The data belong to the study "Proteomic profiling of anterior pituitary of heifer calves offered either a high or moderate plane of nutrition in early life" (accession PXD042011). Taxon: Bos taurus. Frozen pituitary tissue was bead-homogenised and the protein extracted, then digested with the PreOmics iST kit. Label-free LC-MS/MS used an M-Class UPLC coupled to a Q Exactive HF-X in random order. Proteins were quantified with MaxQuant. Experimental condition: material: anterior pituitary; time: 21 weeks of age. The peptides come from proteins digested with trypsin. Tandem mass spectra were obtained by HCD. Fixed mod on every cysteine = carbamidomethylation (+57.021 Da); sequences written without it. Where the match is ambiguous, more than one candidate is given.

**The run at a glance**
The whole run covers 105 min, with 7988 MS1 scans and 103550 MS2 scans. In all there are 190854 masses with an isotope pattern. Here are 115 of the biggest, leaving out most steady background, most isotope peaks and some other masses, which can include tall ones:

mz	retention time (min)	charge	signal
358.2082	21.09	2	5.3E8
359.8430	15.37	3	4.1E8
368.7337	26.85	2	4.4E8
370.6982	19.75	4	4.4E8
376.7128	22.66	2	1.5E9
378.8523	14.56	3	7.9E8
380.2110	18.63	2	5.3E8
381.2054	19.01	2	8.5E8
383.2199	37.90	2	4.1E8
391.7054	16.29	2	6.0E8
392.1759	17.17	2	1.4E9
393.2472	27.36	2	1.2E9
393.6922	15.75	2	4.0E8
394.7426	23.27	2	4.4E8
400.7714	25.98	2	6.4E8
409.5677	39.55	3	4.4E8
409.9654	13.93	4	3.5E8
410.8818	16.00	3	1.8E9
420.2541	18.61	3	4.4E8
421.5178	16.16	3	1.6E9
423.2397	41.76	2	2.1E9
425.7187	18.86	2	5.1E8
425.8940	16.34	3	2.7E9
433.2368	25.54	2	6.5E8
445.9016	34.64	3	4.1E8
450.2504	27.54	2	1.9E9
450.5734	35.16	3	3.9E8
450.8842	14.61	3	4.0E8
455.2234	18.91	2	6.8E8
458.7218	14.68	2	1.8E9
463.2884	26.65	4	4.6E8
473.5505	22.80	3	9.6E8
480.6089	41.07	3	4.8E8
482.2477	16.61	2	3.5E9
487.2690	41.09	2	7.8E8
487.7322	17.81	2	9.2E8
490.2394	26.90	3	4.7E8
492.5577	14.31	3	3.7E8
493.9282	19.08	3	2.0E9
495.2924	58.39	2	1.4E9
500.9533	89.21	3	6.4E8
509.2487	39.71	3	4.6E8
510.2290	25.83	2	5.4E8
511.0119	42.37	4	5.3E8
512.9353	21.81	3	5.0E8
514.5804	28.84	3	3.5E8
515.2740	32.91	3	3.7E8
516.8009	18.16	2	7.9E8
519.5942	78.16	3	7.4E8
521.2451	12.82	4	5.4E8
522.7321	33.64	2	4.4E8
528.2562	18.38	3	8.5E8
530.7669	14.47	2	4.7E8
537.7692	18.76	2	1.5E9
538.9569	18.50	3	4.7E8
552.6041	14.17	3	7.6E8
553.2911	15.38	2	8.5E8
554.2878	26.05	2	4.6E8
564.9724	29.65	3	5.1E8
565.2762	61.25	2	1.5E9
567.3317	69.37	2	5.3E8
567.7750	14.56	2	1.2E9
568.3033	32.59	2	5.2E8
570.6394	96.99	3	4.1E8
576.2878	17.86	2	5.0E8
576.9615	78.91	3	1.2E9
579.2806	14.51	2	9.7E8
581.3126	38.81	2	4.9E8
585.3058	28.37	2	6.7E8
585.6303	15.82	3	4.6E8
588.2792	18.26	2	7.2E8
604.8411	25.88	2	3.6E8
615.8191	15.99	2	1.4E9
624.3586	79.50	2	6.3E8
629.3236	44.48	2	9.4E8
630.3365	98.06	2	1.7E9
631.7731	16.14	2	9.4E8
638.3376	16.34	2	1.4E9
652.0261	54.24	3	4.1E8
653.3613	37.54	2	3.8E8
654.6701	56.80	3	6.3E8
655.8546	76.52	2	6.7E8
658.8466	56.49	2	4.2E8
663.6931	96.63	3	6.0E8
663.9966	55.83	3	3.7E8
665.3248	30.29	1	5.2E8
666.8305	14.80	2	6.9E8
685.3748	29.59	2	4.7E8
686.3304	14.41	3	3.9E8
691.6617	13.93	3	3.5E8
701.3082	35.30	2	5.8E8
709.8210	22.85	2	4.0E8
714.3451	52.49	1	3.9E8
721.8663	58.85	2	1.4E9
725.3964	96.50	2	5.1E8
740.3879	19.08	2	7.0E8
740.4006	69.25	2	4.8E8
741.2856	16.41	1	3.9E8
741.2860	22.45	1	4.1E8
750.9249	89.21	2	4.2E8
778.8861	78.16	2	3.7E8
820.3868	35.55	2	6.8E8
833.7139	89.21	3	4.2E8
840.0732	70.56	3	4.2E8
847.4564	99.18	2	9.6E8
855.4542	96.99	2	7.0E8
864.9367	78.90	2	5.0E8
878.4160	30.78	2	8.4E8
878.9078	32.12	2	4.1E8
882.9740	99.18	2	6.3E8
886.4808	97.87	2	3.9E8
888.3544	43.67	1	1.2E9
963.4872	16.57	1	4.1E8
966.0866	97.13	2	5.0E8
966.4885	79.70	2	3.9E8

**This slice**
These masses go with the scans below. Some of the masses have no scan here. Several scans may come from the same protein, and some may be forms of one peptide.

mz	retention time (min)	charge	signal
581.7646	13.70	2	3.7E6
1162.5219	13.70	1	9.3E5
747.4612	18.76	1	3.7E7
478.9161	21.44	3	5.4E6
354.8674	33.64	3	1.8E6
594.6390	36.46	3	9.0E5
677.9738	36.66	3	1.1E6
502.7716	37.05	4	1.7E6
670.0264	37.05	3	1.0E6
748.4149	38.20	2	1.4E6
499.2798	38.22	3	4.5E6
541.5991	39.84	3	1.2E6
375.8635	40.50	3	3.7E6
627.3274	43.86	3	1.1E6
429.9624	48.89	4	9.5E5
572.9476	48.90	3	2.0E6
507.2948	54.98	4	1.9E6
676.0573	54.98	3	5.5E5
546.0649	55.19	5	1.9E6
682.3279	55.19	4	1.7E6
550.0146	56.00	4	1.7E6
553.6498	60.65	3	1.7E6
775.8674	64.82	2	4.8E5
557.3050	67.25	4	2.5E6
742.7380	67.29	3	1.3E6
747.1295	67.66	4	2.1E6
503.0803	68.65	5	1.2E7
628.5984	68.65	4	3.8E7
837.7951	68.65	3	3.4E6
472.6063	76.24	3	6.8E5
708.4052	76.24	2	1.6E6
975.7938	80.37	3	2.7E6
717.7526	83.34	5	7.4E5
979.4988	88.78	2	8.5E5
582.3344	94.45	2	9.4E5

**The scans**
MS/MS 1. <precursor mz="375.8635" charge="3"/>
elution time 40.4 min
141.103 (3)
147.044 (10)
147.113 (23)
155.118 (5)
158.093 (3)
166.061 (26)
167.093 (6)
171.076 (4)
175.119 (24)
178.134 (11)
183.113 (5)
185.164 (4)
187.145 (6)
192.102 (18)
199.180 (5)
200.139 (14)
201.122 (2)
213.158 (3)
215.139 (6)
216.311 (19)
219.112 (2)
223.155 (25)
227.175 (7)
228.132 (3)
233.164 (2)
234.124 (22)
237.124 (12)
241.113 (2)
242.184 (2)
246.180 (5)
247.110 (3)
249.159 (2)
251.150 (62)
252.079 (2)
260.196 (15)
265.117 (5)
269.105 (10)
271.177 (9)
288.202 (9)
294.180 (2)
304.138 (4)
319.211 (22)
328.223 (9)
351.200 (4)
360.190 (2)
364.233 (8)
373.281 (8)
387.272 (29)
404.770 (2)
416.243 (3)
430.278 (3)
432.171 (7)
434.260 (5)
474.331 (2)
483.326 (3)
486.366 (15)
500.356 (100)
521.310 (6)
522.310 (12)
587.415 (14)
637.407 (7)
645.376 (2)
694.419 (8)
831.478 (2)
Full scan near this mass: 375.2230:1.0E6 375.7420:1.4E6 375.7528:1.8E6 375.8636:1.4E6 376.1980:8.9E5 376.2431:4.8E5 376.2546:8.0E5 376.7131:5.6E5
Ion assignments: y1 +K 147.113, y2 +V 246.180, y4 +ST 434.260, y6 +LF 694.419, y7 +H 831.478, y7++ 416.243, b3 +YMH 432.171
Call: YMHLFSTVK
Reliability: fairly high
Source protein: Ciliary neurotrophic factor receptor subunit alpha (CNTFR, F1MLR4)

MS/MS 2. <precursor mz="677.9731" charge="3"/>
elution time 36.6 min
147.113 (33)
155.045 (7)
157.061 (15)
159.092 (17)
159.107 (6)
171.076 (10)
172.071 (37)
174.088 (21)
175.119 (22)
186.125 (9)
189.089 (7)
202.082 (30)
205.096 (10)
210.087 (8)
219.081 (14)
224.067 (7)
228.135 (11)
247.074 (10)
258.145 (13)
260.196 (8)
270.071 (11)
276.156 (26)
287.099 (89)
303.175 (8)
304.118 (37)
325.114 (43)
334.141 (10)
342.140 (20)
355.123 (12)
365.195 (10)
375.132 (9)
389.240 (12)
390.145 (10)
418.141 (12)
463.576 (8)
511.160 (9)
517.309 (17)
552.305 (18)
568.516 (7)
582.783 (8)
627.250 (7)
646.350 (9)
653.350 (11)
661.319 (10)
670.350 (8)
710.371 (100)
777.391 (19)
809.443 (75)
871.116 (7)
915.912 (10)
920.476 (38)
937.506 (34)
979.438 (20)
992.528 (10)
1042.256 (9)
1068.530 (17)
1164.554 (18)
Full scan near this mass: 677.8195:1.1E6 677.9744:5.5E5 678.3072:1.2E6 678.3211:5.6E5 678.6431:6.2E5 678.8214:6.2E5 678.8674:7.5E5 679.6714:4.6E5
Ion assignments: y1 +R 175.119, y2 +Q 303.175, y4 +TL 517.309, y5 +E 646.350, y6 +M 777.391, y8 +SD 979.438, y10 +GK 1164.554, y10++ 582.783, y15++ 915.912, b2 +NS 202.082, a2 174.088, imm W 159.092
Call: NSSTYWEGKSDMETLQR
Reliability: high
Source protein: Threonine--tRNA ligase 1, cytoplasmic (TARS1, Q3ZBV8)
Further peaks fit a co-eluting peptide: GNDMQVGTYIEK (2+, m/z 677.82): y1 147.113, b2 172.071, y2 276.156, b3 287.099, y3 389.240, y5 653.350, y6 710.371, y9 1068.530

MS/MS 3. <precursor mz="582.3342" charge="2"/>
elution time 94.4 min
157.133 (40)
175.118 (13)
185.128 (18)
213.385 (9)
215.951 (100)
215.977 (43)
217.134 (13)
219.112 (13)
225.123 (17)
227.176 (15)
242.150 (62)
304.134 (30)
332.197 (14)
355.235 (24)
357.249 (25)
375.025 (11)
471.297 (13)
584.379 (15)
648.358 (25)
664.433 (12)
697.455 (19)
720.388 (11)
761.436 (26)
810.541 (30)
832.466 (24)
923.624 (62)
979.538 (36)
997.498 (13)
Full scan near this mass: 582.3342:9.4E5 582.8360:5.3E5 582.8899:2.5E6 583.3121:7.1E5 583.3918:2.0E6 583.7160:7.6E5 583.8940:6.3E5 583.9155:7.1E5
Ion assignments: y1 +R 175.118, y5 648.358, y6 +L 761.436, y7 +A 832.466, y8 +F 979.538, b2 +AL 185.128, b3 +F 332.197, y4-NH3 471.297, a2 157.133
Call: ALFALCSLLR
Reliability: high
Source protein: Nucleotide exchange factor SIL1 (SIL1, Q32KV6)

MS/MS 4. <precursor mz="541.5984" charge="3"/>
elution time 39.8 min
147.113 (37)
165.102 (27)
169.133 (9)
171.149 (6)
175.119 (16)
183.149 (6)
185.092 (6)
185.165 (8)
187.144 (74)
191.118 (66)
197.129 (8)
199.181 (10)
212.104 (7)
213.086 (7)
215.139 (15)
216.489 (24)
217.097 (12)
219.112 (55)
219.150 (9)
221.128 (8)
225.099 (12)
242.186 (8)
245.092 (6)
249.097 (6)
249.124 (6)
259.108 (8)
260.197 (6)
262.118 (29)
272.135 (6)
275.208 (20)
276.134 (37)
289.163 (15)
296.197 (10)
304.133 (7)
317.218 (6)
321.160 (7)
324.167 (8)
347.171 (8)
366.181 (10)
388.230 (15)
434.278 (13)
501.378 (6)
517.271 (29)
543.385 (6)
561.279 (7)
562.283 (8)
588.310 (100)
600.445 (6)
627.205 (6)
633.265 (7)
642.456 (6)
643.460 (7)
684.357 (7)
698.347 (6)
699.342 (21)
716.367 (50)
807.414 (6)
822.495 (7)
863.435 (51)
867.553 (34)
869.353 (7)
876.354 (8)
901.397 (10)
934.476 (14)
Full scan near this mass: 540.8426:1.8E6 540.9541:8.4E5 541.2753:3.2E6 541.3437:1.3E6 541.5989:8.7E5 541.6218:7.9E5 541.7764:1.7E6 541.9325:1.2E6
Ion assignments: y1 +K 147.113, y2 +K 275.208, y5 +GDD 562.283, y8 +SHD 901.397, b2 +FN 262.118, b2-NH3 245.092
Call: FNLTFVSHDGDDKK
Reliability: fairly high
Source protein: Threonine--tRNA ligase 1, cytoplasmic (TARS1, Q3ZBV8)
Further peaks fit a co-eluting peptide: FAFQAEVNR (2+, m/z 541.27): y1 175.119, b2 219.112, y2 289.163, b3 366.181, y3 388.230, y4 517.271, y5 588.310, y6 716.367, y7 863.435, y8 934.476

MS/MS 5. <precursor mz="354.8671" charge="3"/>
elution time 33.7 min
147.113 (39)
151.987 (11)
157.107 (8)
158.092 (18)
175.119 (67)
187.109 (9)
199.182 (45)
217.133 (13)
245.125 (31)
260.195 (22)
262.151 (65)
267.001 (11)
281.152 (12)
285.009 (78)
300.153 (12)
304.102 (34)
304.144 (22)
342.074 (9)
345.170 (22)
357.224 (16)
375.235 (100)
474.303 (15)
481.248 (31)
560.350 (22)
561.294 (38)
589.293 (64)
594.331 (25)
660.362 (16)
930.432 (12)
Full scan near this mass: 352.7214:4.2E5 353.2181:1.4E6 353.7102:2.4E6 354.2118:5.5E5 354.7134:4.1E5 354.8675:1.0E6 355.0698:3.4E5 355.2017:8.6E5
Ion assignments: y1 +R 175.119, y2 +S 262.151, y3 +I 375.235, y4 +V 474.303, b3 +GMR 345.170, b5 +PF 589.293, y1-H2O 157.107, y1-NH3 158.092, y2-NH3 245.125, y3-H2O 357.224, a5 561.294
Call: GMRPFVISR
Reliability: fairly high
Source protein: Lysosomal alpha-glucosidase (GAA, Q9MYM4)

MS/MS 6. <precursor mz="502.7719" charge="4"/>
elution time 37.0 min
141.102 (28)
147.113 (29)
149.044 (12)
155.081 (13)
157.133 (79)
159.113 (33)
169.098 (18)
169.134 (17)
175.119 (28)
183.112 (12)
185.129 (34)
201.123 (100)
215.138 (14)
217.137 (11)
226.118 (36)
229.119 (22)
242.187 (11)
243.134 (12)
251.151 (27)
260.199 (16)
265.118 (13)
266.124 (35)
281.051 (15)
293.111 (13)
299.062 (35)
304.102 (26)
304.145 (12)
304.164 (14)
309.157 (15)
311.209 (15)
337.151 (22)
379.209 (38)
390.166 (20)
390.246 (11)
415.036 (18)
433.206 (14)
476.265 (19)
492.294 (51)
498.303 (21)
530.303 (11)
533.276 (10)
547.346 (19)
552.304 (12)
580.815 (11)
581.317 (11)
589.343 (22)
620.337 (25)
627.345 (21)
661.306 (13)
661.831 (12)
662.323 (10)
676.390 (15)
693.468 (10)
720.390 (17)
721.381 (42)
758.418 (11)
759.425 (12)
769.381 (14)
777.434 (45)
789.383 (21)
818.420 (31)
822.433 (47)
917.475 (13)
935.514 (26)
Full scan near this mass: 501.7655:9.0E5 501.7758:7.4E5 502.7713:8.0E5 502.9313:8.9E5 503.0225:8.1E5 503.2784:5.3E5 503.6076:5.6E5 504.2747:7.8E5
Ion assignments: y1 +K 147.113, y3 +SR 390.246, y5 +TE 620.337, y6 +T 721.381, y7 +T 822.433, y8 +L 935.514, y10++ +PA 552.304, y11++ +G 580.815, y17+++ 627.345, b3 +AGH 266.124, b4 +I 379.209, b5 +I 492.294, b6 +P 589.343, b7 +M 720.390, internal GPA 226.118, y11++ isotope 581.317
Call: AGHIIPMQGPALTTTESRK
Reliability: high
Source protein: Lysosomal alpha-glucosidase (GAA, Q9MYM4)

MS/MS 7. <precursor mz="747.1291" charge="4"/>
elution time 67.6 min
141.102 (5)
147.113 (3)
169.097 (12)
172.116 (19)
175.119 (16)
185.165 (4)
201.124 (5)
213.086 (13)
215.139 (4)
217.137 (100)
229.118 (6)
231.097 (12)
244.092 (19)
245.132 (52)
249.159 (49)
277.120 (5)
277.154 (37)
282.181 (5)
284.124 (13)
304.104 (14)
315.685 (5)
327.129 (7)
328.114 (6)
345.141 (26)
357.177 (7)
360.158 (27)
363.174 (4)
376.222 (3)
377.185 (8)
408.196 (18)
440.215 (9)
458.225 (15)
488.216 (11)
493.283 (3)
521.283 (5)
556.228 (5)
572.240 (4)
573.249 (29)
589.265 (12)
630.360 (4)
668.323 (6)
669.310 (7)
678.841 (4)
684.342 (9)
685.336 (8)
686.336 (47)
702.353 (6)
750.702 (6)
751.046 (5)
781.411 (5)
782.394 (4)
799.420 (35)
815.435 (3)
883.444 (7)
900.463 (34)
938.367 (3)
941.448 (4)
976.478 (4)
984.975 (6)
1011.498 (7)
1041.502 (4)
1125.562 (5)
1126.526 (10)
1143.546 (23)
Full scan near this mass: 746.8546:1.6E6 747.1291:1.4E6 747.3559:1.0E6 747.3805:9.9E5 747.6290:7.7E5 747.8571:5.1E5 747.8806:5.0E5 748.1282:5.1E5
Ion assignments: y1 +R 175.119, y5 630.360, y5++ 315.685, y17++ 941.448, y18++ +S 984.975, y19++ +I 1041.502, y21++ +PA 1125.562, y21+++ 750.702, b2 +YI 277.154, b3 +M 408.196, b4 +I 521.283, y18-NH3++ 976.478, a2 249.159, a4 493.283
Call: YIMIVDPAISSSGPAGTYRPYDEGLRR as its M+1 isotope
Reliability: fairly high
Source protein: Lysosomal alpha-glucosidase (GAA, Q9MYM4)

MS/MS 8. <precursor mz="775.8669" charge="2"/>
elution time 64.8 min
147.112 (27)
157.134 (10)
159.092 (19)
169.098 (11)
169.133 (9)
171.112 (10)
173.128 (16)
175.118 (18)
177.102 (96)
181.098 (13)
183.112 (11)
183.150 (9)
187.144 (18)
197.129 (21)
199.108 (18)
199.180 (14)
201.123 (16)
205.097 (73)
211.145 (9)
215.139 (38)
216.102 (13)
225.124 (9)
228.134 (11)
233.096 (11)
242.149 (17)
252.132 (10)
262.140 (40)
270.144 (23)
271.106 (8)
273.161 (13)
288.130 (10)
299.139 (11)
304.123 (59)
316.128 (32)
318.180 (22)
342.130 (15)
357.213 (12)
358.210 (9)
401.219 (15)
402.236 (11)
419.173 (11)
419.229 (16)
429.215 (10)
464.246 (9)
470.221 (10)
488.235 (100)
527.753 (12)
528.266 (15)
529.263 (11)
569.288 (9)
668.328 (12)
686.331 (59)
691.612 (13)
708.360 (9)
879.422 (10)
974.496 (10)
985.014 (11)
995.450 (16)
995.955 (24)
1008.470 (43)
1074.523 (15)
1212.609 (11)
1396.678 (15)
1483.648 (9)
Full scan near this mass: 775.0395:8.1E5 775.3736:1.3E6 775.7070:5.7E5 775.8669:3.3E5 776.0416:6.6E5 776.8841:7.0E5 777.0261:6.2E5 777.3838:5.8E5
Ion assignments: y1 +K 147.112, y4 +YGP 464.246, y10 1008.470, b2 +WE 316.128, b3 +L 429.215, a2 288.130, a3 401.219, imm W 159.092
Call: WELNPGDGAFYGPK
Reliability: fairly high
Source protein: Threonine--tRNA ligase 1, cytoplasmic (TARS1, Q3ZBV8)

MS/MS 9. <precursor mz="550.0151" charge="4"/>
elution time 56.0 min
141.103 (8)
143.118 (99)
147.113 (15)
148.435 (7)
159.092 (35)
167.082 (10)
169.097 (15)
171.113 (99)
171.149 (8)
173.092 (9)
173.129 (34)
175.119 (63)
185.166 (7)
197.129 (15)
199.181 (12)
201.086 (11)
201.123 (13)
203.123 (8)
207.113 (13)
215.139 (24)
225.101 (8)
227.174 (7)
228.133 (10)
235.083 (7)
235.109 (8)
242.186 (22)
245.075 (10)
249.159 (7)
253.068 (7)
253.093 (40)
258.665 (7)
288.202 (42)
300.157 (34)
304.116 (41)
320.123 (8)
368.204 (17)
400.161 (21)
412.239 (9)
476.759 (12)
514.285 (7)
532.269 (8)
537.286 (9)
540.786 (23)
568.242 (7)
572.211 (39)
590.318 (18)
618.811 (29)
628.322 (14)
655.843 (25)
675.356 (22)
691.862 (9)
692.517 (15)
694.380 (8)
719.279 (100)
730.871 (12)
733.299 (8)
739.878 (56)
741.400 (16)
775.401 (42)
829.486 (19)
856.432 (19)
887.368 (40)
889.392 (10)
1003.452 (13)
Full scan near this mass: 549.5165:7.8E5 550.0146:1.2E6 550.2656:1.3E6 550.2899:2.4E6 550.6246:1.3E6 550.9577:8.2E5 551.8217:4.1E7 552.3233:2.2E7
Ion assignments: y1 +R 175.119, y7++ 412.239, y8++ +E 476.759, y9++ +Q 540.786, y10++ +V 590.318, y11++ +M 655.843, y13++ +PA 739.878, b2 +DH 253.093, b3 +F 400.161, b5 +GD 572.211, b6 +F 719.279, b8 +PA 887.368, y9-NH3++ 532.269, y13-H2O++ 730.871, b2-H2O 235.083, b18-NH3++ 1003.452, a2 225.101, internal FGD 320.123
Call: DHFGDFPAMVQELHQGGRR
Reliability: high
Source protein: Lysosomal alpha-glucosidase (GAA, Q9MYM4)

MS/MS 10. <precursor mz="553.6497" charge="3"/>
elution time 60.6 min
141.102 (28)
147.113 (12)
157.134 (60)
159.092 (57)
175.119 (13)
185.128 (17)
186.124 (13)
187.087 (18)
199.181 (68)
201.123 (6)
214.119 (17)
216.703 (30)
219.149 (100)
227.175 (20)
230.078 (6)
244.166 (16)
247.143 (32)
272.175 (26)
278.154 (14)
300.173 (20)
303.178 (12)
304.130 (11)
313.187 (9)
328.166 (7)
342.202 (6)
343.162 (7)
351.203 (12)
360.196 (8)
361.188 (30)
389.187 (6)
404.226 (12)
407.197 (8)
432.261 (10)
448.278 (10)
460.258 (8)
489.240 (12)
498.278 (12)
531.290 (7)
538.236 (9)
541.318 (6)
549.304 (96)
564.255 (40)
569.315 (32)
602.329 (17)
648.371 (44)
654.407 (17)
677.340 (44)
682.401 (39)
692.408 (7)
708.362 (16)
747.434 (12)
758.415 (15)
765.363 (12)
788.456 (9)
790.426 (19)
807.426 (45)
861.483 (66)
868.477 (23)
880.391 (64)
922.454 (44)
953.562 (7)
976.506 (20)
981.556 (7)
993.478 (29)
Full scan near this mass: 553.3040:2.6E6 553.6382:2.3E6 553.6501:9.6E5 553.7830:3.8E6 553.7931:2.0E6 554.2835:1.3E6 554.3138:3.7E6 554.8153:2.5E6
Ion assignments: y1 +R 175.119, y3 +QG 360.196, y4 +E 489.240, y5 +L 602.329, y6++ +V 351.203, y7 +G 758.415, b7 788.456, y6-H2O++ 342.202
Call: IHHLSSLLGVLEQGR
Reliability: fairly high
Source protein: Thiamine-triphosphatase (THTPA, Q8MKF1)
Further peaks fit a co-eluting peptide: FVNVVPTFGK (2+, m/z 554.31): y1 147.113, b2 247.143, b3 361.188, b4 460.258, y5 549.304, y6 648.371, y8 861.483

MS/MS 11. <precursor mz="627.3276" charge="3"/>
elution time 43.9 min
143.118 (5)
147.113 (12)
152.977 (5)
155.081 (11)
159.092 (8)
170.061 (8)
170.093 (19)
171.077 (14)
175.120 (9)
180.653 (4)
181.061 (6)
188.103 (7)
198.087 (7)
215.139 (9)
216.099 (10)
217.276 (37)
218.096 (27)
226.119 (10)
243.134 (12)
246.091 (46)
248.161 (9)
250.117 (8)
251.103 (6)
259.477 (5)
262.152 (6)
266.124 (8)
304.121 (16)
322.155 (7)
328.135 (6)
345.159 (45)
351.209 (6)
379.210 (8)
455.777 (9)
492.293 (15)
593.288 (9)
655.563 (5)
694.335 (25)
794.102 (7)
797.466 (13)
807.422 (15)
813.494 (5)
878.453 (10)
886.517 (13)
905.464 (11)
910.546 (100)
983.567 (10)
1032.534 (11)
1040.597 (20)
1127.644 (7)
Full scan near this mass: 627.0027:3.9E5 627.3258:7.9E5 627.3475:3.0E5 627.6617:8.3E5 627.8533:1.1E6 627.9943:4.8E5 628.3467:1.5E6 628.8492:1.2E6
Compared with scan 6, the neutral mass is about 128.10 Da lighter. The peaks in common include scan 6's b3, b4 and b5. Moved by the same mass: scan 6's y3 to 262.152 (y2 here), y6 to 593.288 (y5 here), y7 to 694.335 (y6 here), y8 to 807.422 (y7 here).
Ion assignments: y1 +R 175.120, y2 +S 262.152, y5 +TTE 593.288, y6 +T 694.335, y7 +L 807.422, y8 +A 878.453, y10 +GP 1032.534, b3 +AGH 266.124, b4 +I 379.210, b5 +I 492.293, b9 905.464
Call: AGHIIPMQGPALTTTESR
Reliability: high
Source protein: Lysosomal alpha-glucosidase (GAA, Q9MYM4)

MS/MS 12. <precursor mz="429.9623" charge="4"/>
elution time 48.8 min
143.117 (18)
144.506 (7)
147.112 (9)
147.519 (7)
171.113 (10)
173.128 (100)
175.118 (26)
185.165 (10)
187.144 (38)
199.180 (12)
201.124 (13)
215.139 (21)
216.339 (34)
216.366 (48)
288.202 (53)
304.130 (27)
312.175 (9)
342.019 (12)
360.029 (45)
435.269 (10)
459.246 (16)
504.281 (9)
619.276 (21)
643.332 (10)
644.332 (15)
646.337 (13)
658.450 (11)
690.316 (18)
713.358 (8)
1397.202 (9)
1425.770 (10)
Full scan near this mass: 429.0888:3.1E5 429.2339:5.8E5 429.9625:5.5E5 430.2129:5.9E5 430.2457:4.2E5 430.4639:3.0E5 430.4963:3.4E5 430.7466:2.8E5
Ion assignments: y1 +R 175.118, y2 +H 312.175, y3 +F 459.246, y4 +C 619.276, y5 +A 690.316, b2 +SL 201.124, a2 173.128
Call: SLELGHGGLYACFHR
Reliability: fairly high
Source protein: Ciliary neurotrophic factor receptor subunit alpha (CNTFR, F1MLR4)

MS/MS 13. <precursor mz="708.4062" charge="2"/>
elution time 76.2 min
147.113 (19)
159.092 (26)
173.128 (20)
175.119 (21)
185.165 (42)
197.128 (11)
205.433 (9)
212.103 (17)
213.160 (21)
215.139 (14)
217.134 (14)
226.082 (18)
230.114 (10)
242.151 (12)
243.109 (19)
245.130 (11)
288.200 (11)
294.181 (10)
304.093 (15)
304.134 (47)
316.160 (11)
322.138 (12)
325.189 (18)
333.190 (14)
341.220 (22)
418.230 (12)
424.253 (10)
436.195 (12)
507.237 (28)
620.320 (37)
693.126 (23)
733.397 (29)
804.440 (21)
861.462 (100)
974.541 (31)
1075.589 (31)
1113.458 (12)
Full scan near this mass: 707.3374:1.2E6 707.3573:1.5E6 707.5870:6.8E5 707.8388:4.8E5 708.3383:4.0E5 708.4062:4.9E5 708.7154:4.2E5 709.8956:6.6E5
Ion assignments: y1 +R 175.119, y3 +TC 436.195, y4 +A 507.237, y5 +L 620.320, y6 +L 733.397, y7 +A 804.440, y8 +G 861.462, y9 +L 974.541, y10 +T 1075.589, b2 +VL 213.160, b3 +Q 341.220, b4-H2O 424.253, a2 185.165, internal TL-H2O 197.128, internal QT-H2O 212.103, internal TL 215.139, internal QT 230.114, internal LQ 242.151
Call: VLQTLGALLATCR
Reliability: high
Source protein: Nucleotide exchange factor SIL1 (SIL1, Q32KV6)

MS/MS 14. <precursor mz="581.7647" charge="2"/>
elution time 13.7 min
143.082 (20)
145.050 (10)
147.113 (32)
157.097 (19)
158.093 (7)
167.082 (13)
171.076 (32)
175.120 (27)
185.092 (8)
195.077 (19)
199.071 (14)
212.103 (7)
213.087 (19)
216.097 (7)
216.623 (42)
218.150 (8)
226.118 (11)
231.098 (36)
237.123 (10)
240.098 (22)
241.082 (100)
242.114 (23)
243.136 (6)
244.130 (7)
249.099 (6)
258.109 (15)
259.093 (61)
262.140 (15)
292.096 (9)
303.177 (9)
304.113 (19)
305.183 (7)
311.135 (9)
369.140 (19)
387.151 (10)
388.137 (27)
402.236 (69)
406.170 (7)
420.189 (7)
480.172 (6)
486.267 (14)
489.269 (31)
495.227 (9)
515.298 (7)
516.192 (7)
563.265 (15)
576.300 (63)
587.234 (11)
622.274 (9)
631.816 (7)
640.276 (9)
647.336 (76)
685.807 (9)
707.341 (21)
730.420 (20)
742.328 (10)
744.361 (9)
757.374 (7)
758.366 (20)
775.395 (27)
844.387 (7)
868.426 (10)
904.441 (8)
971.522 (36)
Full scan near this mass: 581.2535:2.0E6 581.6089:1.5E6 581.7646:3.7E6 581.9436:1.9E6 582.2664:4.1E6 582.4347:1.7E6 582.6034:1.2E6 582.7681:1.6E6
Ion assignments: y1 +K 147.113, y2 +A 218.150, y3 +S 305.183, y4 +P 402.236, y5 +S 489.269, y6 +S 576.300, y7 +A 647.336, y8 +Q 775.395, y9 +E 904.441, b2 +(ac)-SE 259.093, b3 +E 388.137, b4 +Q 516.192, b5 +A 587.234, y8-H2O 757.374, y8-NH3 758.366, b2-H2O 241.082, a2 231.098, internal SP-CO 157.097, internal SP-H2O 167.082, internal SP 185.092, internal EQ-H2O 240.098, internal EQ 258.109, internal EEQ-H2O 369.140, internal EEQ 387.151
Call: (ac)-SEEQASSPSAK
Reliability: high
Source protein: Threonine--tRNA ligase 1, cytoplasmic (TARS1, Q3ZBV8)

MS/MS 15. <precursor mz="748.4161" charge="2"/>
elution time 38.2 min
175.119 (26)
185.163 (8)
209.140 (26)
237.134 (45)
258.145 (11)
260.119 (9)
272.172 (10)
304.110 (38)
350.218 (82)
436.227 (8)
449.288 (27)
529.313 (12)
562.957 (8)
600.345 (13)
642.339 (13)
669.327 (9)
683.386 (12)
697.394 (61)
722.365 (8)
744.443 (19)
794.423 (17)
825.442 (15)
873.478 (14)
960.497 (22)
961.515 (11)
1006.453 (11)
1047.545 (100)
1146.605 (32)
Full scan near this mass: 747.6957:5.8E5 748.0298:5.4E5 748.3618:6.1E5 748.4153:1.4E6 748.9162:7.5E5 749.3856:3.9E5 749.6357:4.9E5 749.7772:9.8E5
Ion assignments: y1 +R 175.119, y7 744.443, y8 +E 873.478, y9 +S 960.497, y10 +S 1047.545, y11 +V 1146.605, y12++ +H 642.339, b3 +LVH 350.218, b4 +V 449.288, a2 185.163, internal VH-CO 209.140, internal VH 237.134
Call: LVHVSSEGASLQLR
Reliability: high
Source protein: Lysosomal alpha-glucosidase (GAA, Q9MYM4)

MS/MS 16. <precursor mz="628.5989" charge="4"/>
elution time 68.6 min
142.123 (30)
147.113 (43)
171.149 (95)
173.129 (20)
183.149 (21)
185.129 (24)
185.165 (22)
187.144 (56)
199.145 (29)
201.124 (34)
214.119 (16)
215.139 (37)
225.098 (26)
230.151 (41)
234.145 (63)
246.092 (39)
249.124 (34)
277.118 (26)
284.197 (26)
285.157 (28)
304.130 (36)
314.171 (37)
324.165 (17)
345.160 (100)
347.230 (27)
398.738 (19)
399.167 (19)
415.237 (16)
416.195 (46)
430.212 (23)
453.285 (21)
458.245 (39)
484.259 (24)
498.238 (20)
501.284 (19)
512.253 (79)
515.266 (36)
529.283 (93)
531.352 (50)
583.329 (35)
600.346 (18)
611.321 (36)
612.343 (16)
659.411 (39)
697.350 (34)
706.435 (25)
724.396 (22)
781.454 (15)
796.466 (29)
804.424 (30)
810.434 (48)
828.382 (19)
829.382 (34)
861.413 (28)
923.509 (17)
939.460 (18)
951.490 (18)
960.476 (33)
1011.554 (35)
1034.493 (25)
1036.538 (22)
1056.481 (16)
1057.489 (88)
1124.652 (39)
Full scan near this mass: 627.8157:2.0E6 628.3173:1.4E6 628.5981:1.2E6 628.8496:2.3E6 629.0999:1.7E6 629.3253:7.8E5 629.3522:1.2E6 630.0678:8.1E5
Ion assignments: y1 +K 147.113, y2 +S 234.145, y3 +L 347.230, y5 +AL 531.352, y6 +Q 659.411, y7 +H 796.466, y7++ 398.738, y9 +SQ 1011.554, y10 +I 1124.652, y13++ +SHV 724.396, b2 +IT 215.139, b7 804.424, b8 +F 951.490, a2 187.144, internal SHV 324.165
Call: ITKFENAFLSHVISQHQALLSK
Reliability: high
Source protein: ATP synthase F(1) complex subunit alpha, mitochondrial (ATP5F1A, P19483)

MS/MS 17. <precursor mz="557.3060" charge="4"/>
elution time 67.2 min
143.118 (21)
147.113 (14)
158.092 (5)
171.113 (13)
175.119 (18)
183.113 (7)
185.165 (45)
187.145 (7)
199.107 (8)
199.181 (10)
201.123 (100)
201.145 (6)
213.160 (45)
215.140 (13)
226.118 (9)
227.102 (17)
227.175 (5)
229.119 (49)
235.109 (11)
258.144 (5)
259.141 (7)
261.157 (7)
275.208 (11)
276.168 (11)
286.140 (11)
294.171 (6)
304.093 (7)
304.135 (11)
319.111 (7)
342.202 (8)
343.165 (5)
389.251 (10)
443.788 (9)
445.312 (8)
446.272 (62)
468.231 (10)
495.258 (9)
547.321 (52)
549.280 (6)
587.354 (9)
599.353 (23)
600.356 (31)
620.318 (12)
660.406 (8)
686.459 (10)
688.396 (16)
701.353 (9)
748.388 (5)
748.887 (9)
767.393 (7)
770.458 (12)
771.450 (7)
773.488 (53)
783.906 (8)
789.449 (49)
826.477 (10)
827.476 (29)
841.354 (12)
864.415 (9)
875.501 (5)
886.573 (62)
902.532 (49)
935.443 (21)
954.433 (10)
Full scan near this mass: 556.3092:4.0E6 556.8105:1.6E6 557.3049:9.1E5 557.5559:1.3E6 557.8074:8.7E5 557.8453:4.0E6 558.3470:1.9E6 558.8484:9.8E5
Ion assignments: y1 +R 175.119, y2 +T 276.168, y3 +L 389.251, y4 +G 446.272, y5 +T 547.321, y6 +L 660.406, y9 +SGA 875.501, b2 +VA 171.113, b3 +D 286.140, b14++ 748.388, b15++ +A 783.906, y1-NH3 158.092, y2-NH3 259.141, y8-H2O 770.458, a2 143.118, a3 258.144, b14++ isotope 748.887
Call: VADFGVLHRNELSGALTGLTR
Reliability: high
Source protein: Threonine--tRNA ligase 1, cytoplasmic (TARS1, Q3ZBV8)
Further peaks fit a co-eluting peptide: VLITTDLLAR (2+, m/z 557.85): b2 213.160, y5 587.354, y6 688.396, y7 789.449, y8 902.532

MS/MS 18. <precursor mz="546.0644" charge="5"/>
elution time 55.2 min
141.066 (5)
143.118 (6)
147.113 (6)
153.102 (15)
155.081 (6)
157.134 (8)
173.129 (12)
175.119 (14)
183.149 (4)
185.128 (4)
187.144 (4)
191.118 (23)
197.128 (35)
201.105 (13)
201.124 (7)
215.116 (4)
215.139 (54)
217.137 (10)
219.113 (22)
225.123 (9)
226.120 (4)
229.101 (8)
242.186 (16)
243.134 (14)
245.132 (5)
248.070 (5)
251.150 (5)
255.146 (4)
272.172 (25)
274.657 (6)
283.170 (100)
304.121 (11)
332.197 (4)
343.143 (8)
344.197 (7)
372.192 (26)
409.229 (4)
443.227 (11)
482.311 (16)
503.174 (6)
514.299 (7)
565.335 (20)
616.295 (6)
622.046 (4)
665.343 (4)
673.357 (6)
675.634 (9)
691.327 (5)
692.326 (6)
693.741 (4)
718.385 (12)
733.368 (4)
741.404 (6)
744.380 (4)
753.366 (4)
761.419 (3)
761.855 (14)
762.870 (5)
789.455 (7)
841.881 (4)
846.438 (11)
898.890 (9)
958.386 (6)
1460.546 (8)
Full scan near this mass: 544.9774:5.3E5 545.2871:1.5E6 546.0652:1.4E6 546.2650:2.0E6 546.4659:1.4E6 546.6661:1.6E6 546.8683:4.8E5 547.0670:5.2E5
Ion assignments: y1 +R 175.119, y2 +P 272.172, y4 +HR 565.335, y4++ 283.170, y9++ 616.295, y12++ +PGH 761.855, y13++ +C 841.881, y16+++ +PMN 675.634, b2 +EL 243.134, y2-NH3 255.146, y4-NH3++ 274.657, b2-H2O 225.123, b3-H2O 372.192, b4-H2O 443.227, a2 215.139, internal PG 155.081, internal AL-CO 157.134, internal AL 185.128, internal FA-CO 191.118, internal PM-CO 201.105, internal LM-CO 217.137, internal FA 219.113, internal PM 229.101, internal LK 242.186, internal LM 245.132, internal LFA 332.197, internal PMN 343.143, internal PMNC 503.174
Call: ELFALKPMNCPGHCLMFDHRPR
Reliability: fairly high
Source protein: Threonine--tRNA ligase 1, cytoplasmic (TARS1, Q3ZBV8)

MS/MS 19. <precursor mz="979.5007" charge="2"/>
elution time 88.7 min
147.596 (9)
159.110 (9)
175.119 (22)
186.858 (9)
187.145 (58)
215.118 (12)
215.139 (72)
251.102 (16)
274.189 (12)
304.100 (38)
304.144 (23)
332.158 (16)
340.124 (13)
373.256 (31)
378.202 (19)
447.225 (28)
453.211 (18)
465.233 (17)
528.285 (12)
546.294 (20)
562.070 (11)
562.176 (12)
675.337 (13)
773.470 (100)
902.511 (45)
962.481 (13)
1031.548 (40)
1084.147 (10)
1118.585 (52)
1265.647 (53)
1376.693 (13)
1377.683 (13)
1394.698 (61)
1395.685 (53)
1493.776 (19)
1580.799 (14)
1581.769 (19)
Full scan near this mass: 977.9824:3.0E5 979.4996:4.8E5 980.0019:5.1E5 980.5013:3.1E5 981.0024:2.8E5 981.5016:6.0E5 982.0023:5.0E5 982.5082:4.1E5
Ion assignments: y1 +R 175.119, y2 +V 274.189, y3 +V 373.256, y7 773.470, y8 +E 902.511, y9 +E 1031.548, y10 +S 1118.585, y11 +F 1265.647, y12 +E 1394.698, y13 +V 1493.776, y14 +S 1580.799, b2 +TL 215.139, b3 +Y 378.202, b4 +S 465.233, y12-H2O 1376.693, y12-NH3 1377.683, b4-H2O 447.225, b5-H2O 546.294, b6-H2O 675.337, a2 187.145, internal YS 251.102
Call: TLYSVEFSEEPFGVVVR
Reliability: high
Source protein: Lysosomal alpha-glucosidase (GAA, Q9MYM4)

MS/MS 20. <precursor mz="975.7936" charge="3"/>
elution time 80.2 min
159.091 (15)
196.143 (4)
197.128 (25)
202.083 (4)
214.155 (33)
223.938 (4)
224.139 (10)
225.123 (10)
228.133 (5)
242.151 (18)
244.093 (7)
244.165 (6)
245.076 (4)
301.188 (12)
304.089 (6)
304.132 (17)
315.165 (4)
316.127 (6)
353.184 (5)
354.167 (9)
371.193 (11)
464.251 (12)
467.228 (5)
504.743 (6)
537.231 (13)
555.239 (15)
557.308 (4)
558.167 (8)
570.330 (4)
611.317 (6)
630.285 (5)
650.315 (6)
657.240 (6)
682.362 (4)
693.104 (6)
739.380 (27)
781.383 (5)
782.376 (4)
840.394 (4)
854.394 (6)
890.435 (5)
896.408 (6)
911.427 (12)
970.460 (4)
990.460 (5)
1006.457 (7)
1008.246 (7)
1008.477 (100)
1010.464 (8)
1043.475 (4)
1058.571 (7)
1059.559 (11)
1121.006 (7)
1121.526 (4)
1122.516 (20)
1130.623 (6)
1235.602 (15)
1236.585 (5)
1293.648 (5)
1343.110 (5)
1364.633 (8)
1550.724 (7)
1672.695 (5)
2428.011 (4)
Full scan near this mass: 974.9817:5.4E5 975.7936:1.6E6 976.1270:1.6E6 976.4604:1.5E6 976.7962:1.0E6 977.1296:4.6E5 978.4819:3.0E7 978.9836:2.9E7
Ion assignments: y2 +PK 244.165, y3 +G 301.188, y4 +Y 464.251, y5 +F 611.317, y6 +A 682.362, y7 +G 739.380, y8 +D 854.394, y9 +G 911.427, y10 +P 1008.477, y10++ 504.743, y11 +N 1122.516, y12 +L 1235.602, y13 +E 1364.633, y14 +W 1550.724, y20++ 1121.006, b2 +QL 242.151, b3 +E 371.193, y10-H2O 990.460, b2-H2O 224.139, b2-NH3 225.123, b3-H2O 353.184, b3-NH3 354.167, b4-H2O 467.228, b5-NH3 555.239, b7-H2O 781.383, b7-NH3 782.376, b8-H2O 896.408, b9-H2O 1043.475, a2 214.155, internal NS 202.083, internal LN 228.133, internal EN 244.093, internal NSL 315.165, internal WE 316.127, internal KWEL 557.308, imm W 159.091
Call: QLENSLNDFGEKWELNPGDGAFYGPK
Reliability: high
Source protein: Threonine--tRNA ligase 1, cytoplasmic (TARS1, Q3ZBV8)

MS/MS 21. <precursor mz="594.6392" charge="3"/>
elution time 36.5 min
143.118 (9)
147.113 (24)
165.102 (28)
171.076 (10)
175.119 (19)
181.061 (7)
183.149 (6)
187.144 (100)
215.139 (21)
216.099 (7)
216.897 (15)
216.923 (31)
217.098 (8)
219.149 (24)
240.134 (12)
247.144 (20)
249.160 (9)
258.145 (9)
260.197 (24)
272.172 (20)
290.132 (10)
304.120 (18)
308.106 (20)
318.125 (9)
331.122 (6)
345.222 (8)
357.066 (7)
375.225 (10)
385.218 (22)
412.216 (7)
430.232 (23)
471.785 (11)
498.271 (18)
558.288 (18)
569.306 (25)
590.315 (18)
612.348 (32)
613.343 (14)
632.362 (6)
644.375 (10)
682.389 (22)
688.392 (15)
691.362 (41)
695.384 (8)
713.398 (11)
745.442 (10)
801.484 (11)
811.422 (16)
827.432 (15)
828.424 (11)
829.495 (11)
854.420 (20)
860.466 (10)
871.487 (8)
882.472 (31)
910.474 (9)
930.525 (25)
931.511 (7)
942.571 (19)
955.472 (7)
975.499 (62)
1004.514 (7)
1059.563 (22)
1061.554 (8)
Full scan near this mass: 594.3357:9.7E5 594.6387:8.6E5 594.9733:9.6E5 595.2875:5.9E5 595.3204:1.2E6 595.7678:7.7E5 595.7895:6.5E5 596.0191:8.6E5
Ion assignments: y1 +K 147.113, y2 +L 260.197, y3 +D 375.225, y5 +SQ 590.315, y6 +T 691.362, y7 +Y 854.420, y8 +T 955.472, b3 +RLD 385.218, b5 +IN 612.348, b6 +T 713.398, b7 +N 827.432, b6-H2O 695.384, b8-H2O 910.474, internal SQD 331.122
Call: RLDINTNTYTSQDLK
Reliability: high
Source protein: Nucleotide exchange factor SIL1 (SIL1, Q32KV6)
Further peaks fit a co-eluting peptide: FCAELAPEPR (2+, m/z 595.29): y1 175.119, y2 272.172, b2 308.106, y4 498.271, y5 569.306, y6 682.389, y8 882.472

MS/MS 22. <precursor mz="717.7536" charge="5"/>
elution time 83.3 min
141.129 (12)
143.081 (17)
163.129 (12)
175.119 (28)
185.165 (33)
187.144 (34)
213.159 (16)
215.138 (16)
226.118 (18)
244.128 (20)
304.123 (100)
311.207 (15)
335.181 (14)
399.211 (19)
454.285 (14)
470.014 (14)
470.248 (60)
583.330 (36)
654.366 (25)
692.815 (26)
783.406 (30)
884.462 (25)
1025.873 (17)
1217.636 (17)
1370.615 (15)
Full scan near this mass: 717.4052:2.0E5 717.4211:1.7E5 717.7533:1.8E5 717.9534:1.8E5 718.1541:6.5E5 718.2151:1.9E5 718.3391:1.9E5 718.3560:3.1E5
Ion assignments: y1 +R 175.119, y3 +SH 399.211, y4 +A 470.248, y5 +L 583.330, y6 +A 654.366, y7 +E 783.406, y8 +T 884.462, y11 +YGL 1217.636, b2 +AA 143.081, b3 +T 244.128, b3-H2O 226.118, internal TI-CO 187.144, internal TI 215.138
Call: AATICASSHQFLSTHYDLHNLYGLTEALASHR
Reliability: fairly high
Source protein: Lysosomal alpha-glucosidase (GAA, Q9MYM4)

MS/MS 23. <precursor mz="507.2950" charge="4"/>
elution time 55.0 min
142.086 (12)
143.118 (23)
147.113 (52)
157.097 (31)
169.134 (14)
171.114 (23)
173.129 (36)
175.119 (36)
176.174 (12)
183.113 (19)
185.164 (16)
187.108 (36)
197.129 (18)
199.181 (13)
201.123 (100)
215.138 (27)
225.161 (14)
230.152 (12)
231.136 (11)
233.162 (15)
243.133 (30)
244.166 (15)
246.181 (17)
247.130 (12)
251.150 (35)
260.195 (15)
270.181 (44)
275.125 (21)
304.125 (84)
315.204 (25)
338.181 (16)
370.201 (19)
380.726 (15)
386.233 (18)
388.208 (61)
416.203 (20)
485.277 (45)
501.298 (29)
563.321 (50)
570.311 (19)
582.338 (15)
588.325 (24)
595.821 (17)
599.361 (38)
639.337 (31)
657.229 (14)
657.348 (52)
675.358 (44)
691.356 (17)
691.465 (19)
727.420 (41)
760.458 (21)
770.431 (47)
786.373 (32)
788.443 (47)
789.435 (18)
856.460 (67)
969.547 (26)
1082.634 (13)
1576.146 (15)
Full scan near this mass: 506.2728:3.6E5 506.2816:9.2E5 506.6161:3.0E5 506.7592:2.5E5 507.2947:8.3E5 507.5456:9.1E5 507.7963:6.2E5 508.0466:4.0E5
Relative to scan 10, the neutral mass is about 367.22 Da heavier. Shared peaks include that scan's b7. Shifted by that mass: scan 10's y3 to 727.420 (y7 here), y4 to 856.460 (y8 here), y5 to 969.547 (y9 here).
Ion assignments: y1 +K 147.113, y3 +PA 315.204, y6 +GRA 599.361, y7 +Q 727.420, y8 +E 856.460, y9 +L 969.547, y9++ 485.277, y11++ +GV 563.321, b2 +IH 251.150, b3 +H 388.208, b4 +L 501.298, b5 +S 588.325, b6 +S 675.358, b6++ 338.181, b7 +L 788.443, y2-NH3 201.123, y6-NH3 582.338, b3-H2O 370.201, b5-H2O 570.311, b6-H2O 657.348, b7-H2O 770.431, internal LG-CO 143.118, internal GV 157.097, internal LG 171.114, internal LE-CO 215.138, internal LE 243.133, internal HH-CO 247.130, internal LGV 270.181, internal HH 275.125
Call: IHHLSSLLGVLEQGRAPAK
Reliability: high
Source protein: Thiamine-triphosphatase (THTPA, Q8MKF1)

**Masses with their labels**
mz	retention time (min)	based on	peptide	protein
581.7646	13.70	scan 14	(ac)-SEEQASSPSAK	TARS1
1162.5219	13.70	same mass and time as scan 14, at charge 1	(ac)-SEEQASSPSAK	TARS1
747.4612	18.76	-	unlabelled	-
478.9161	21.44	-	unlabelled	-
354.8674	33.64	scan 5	GMRPFVISR	GAA
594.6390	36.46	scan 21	RLDINTNTYTSQDLK	SIL1
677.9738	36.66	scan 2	NSSTYWEGKSDMETLQR	TARS1
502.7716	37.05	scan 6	AGHIIPMQGPALTTTESRK	GAA
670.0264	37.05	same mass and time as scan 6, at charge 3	AGHIIPMQGPALTTTESRK	GAA
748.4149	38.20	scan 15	LVHVSSEGASLQLR	GAA
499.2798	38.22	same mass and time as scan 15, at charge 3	LVHVSSEGASLQLR	GAA
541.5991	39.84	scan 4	FNLTFVSHDGDDKK	TARS1
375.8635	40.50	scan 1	YMHLFSTVK	CNTFR
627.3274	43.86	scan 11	AGHIIPMQGPALTTTESR	GAA
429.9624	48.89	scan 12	SLELGHGGLYACFHR	CNTFR
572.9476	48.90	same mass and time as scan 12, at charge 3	SLELGHGGLYACFHR	CNTFR
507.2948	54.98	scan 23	IHHLSSLLGVLEQGRAPAK	THTPA
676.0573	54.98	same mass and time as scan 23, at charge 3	IHHLSSLLGVLEQGRAPAK	THTPA
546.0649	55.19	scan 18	ELFALKPMNCPGHCLMFDHRPR	TARS1
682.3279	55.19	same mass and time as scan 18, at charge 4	ELFALKPMNCPGHCLMFDHRPR	TARS1
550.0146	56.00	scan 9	DHFGDFPAMVQELHQGGRR	GAA
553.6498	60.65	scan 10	IHHLSSLLGVLEQGR	THTPA
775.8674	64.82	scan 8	WELNPGDGAFYGPK	TARS1
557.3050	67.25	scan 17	VADFGVLHRNELSGALTGLTR	TARS1
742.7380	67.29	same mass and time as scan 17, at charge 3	VADFGVLHRNELSGALTGLTR	TARS1
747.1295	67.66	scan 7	YIMIVDPAISSSGPAGTYRPYDEGLRR as its M+1 isotope	GAA
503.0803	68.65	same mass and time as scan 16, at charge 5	ITKFENAFLSHVISQHQALLSK	ATP5F1A
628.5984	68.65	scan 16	ITKFENAFLSHVISQHQALLSK	ATP5F1A
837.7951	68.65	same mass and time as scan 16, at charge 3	ITKFENAFLSHVISQHQALLSK	ATP5F1A
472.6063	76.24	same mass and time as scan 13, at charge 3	VLQTLGALLATCR	SIL1
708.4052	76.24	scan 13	VLQTLGALLATCR	SIL1
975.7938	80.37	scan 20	QLENSLNDFGEKWELNPGDGAFYGPK	TARS1
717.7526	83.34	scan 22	AATICASSHQFLSTHYDLHNLYGLTEALASHR	GAA
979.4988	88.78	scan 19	TLYSVEFSEEPFGVVVR	GAA
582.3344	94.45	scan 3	ALFALCSLLR	SIL1

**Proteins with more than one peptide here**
- Scans 1 and 12: 2 peptides of Ciliary neurotrophic factor receptor subunit alpha (CNTFR, F1MLR4). These scans cover residues 173-187 and 263-271 of its 467 residues.
- Scans 2, 4, 8, 14, 17, 18 and 20: 7 peptides of Threonine--tRNA ligase 1, cytoplasmic (TARS1, Q3ZBV8). These scans cover residues 2-12, 280-296, 404-425, 434-454, 518-543 and 571-584 of its 723 residues.
- Scans 3, 13 and 21: 3 peptides of Nucleotide exchange factor SIL1 (SIL1, Q32KV6). These scans cover residues 119-133, 290-299 and 398-410 of its 462 residues.
- Scans 5, 6, 7, 9, 11, 15, 19 and 22: 8 peptides of Lysosomal alpha-glucosidase (GAA, Q9MYM4). These scans cover residues 194-210, 406-451, 541-572, 579-587, 805-823 and 874-887 of its 937 residues.
- Scans 10 and 23: 2 peptides of Thiamine-triphosphatase (THTPA, Q8MKF1). These scans cover residues 175-193 of its 219 residues.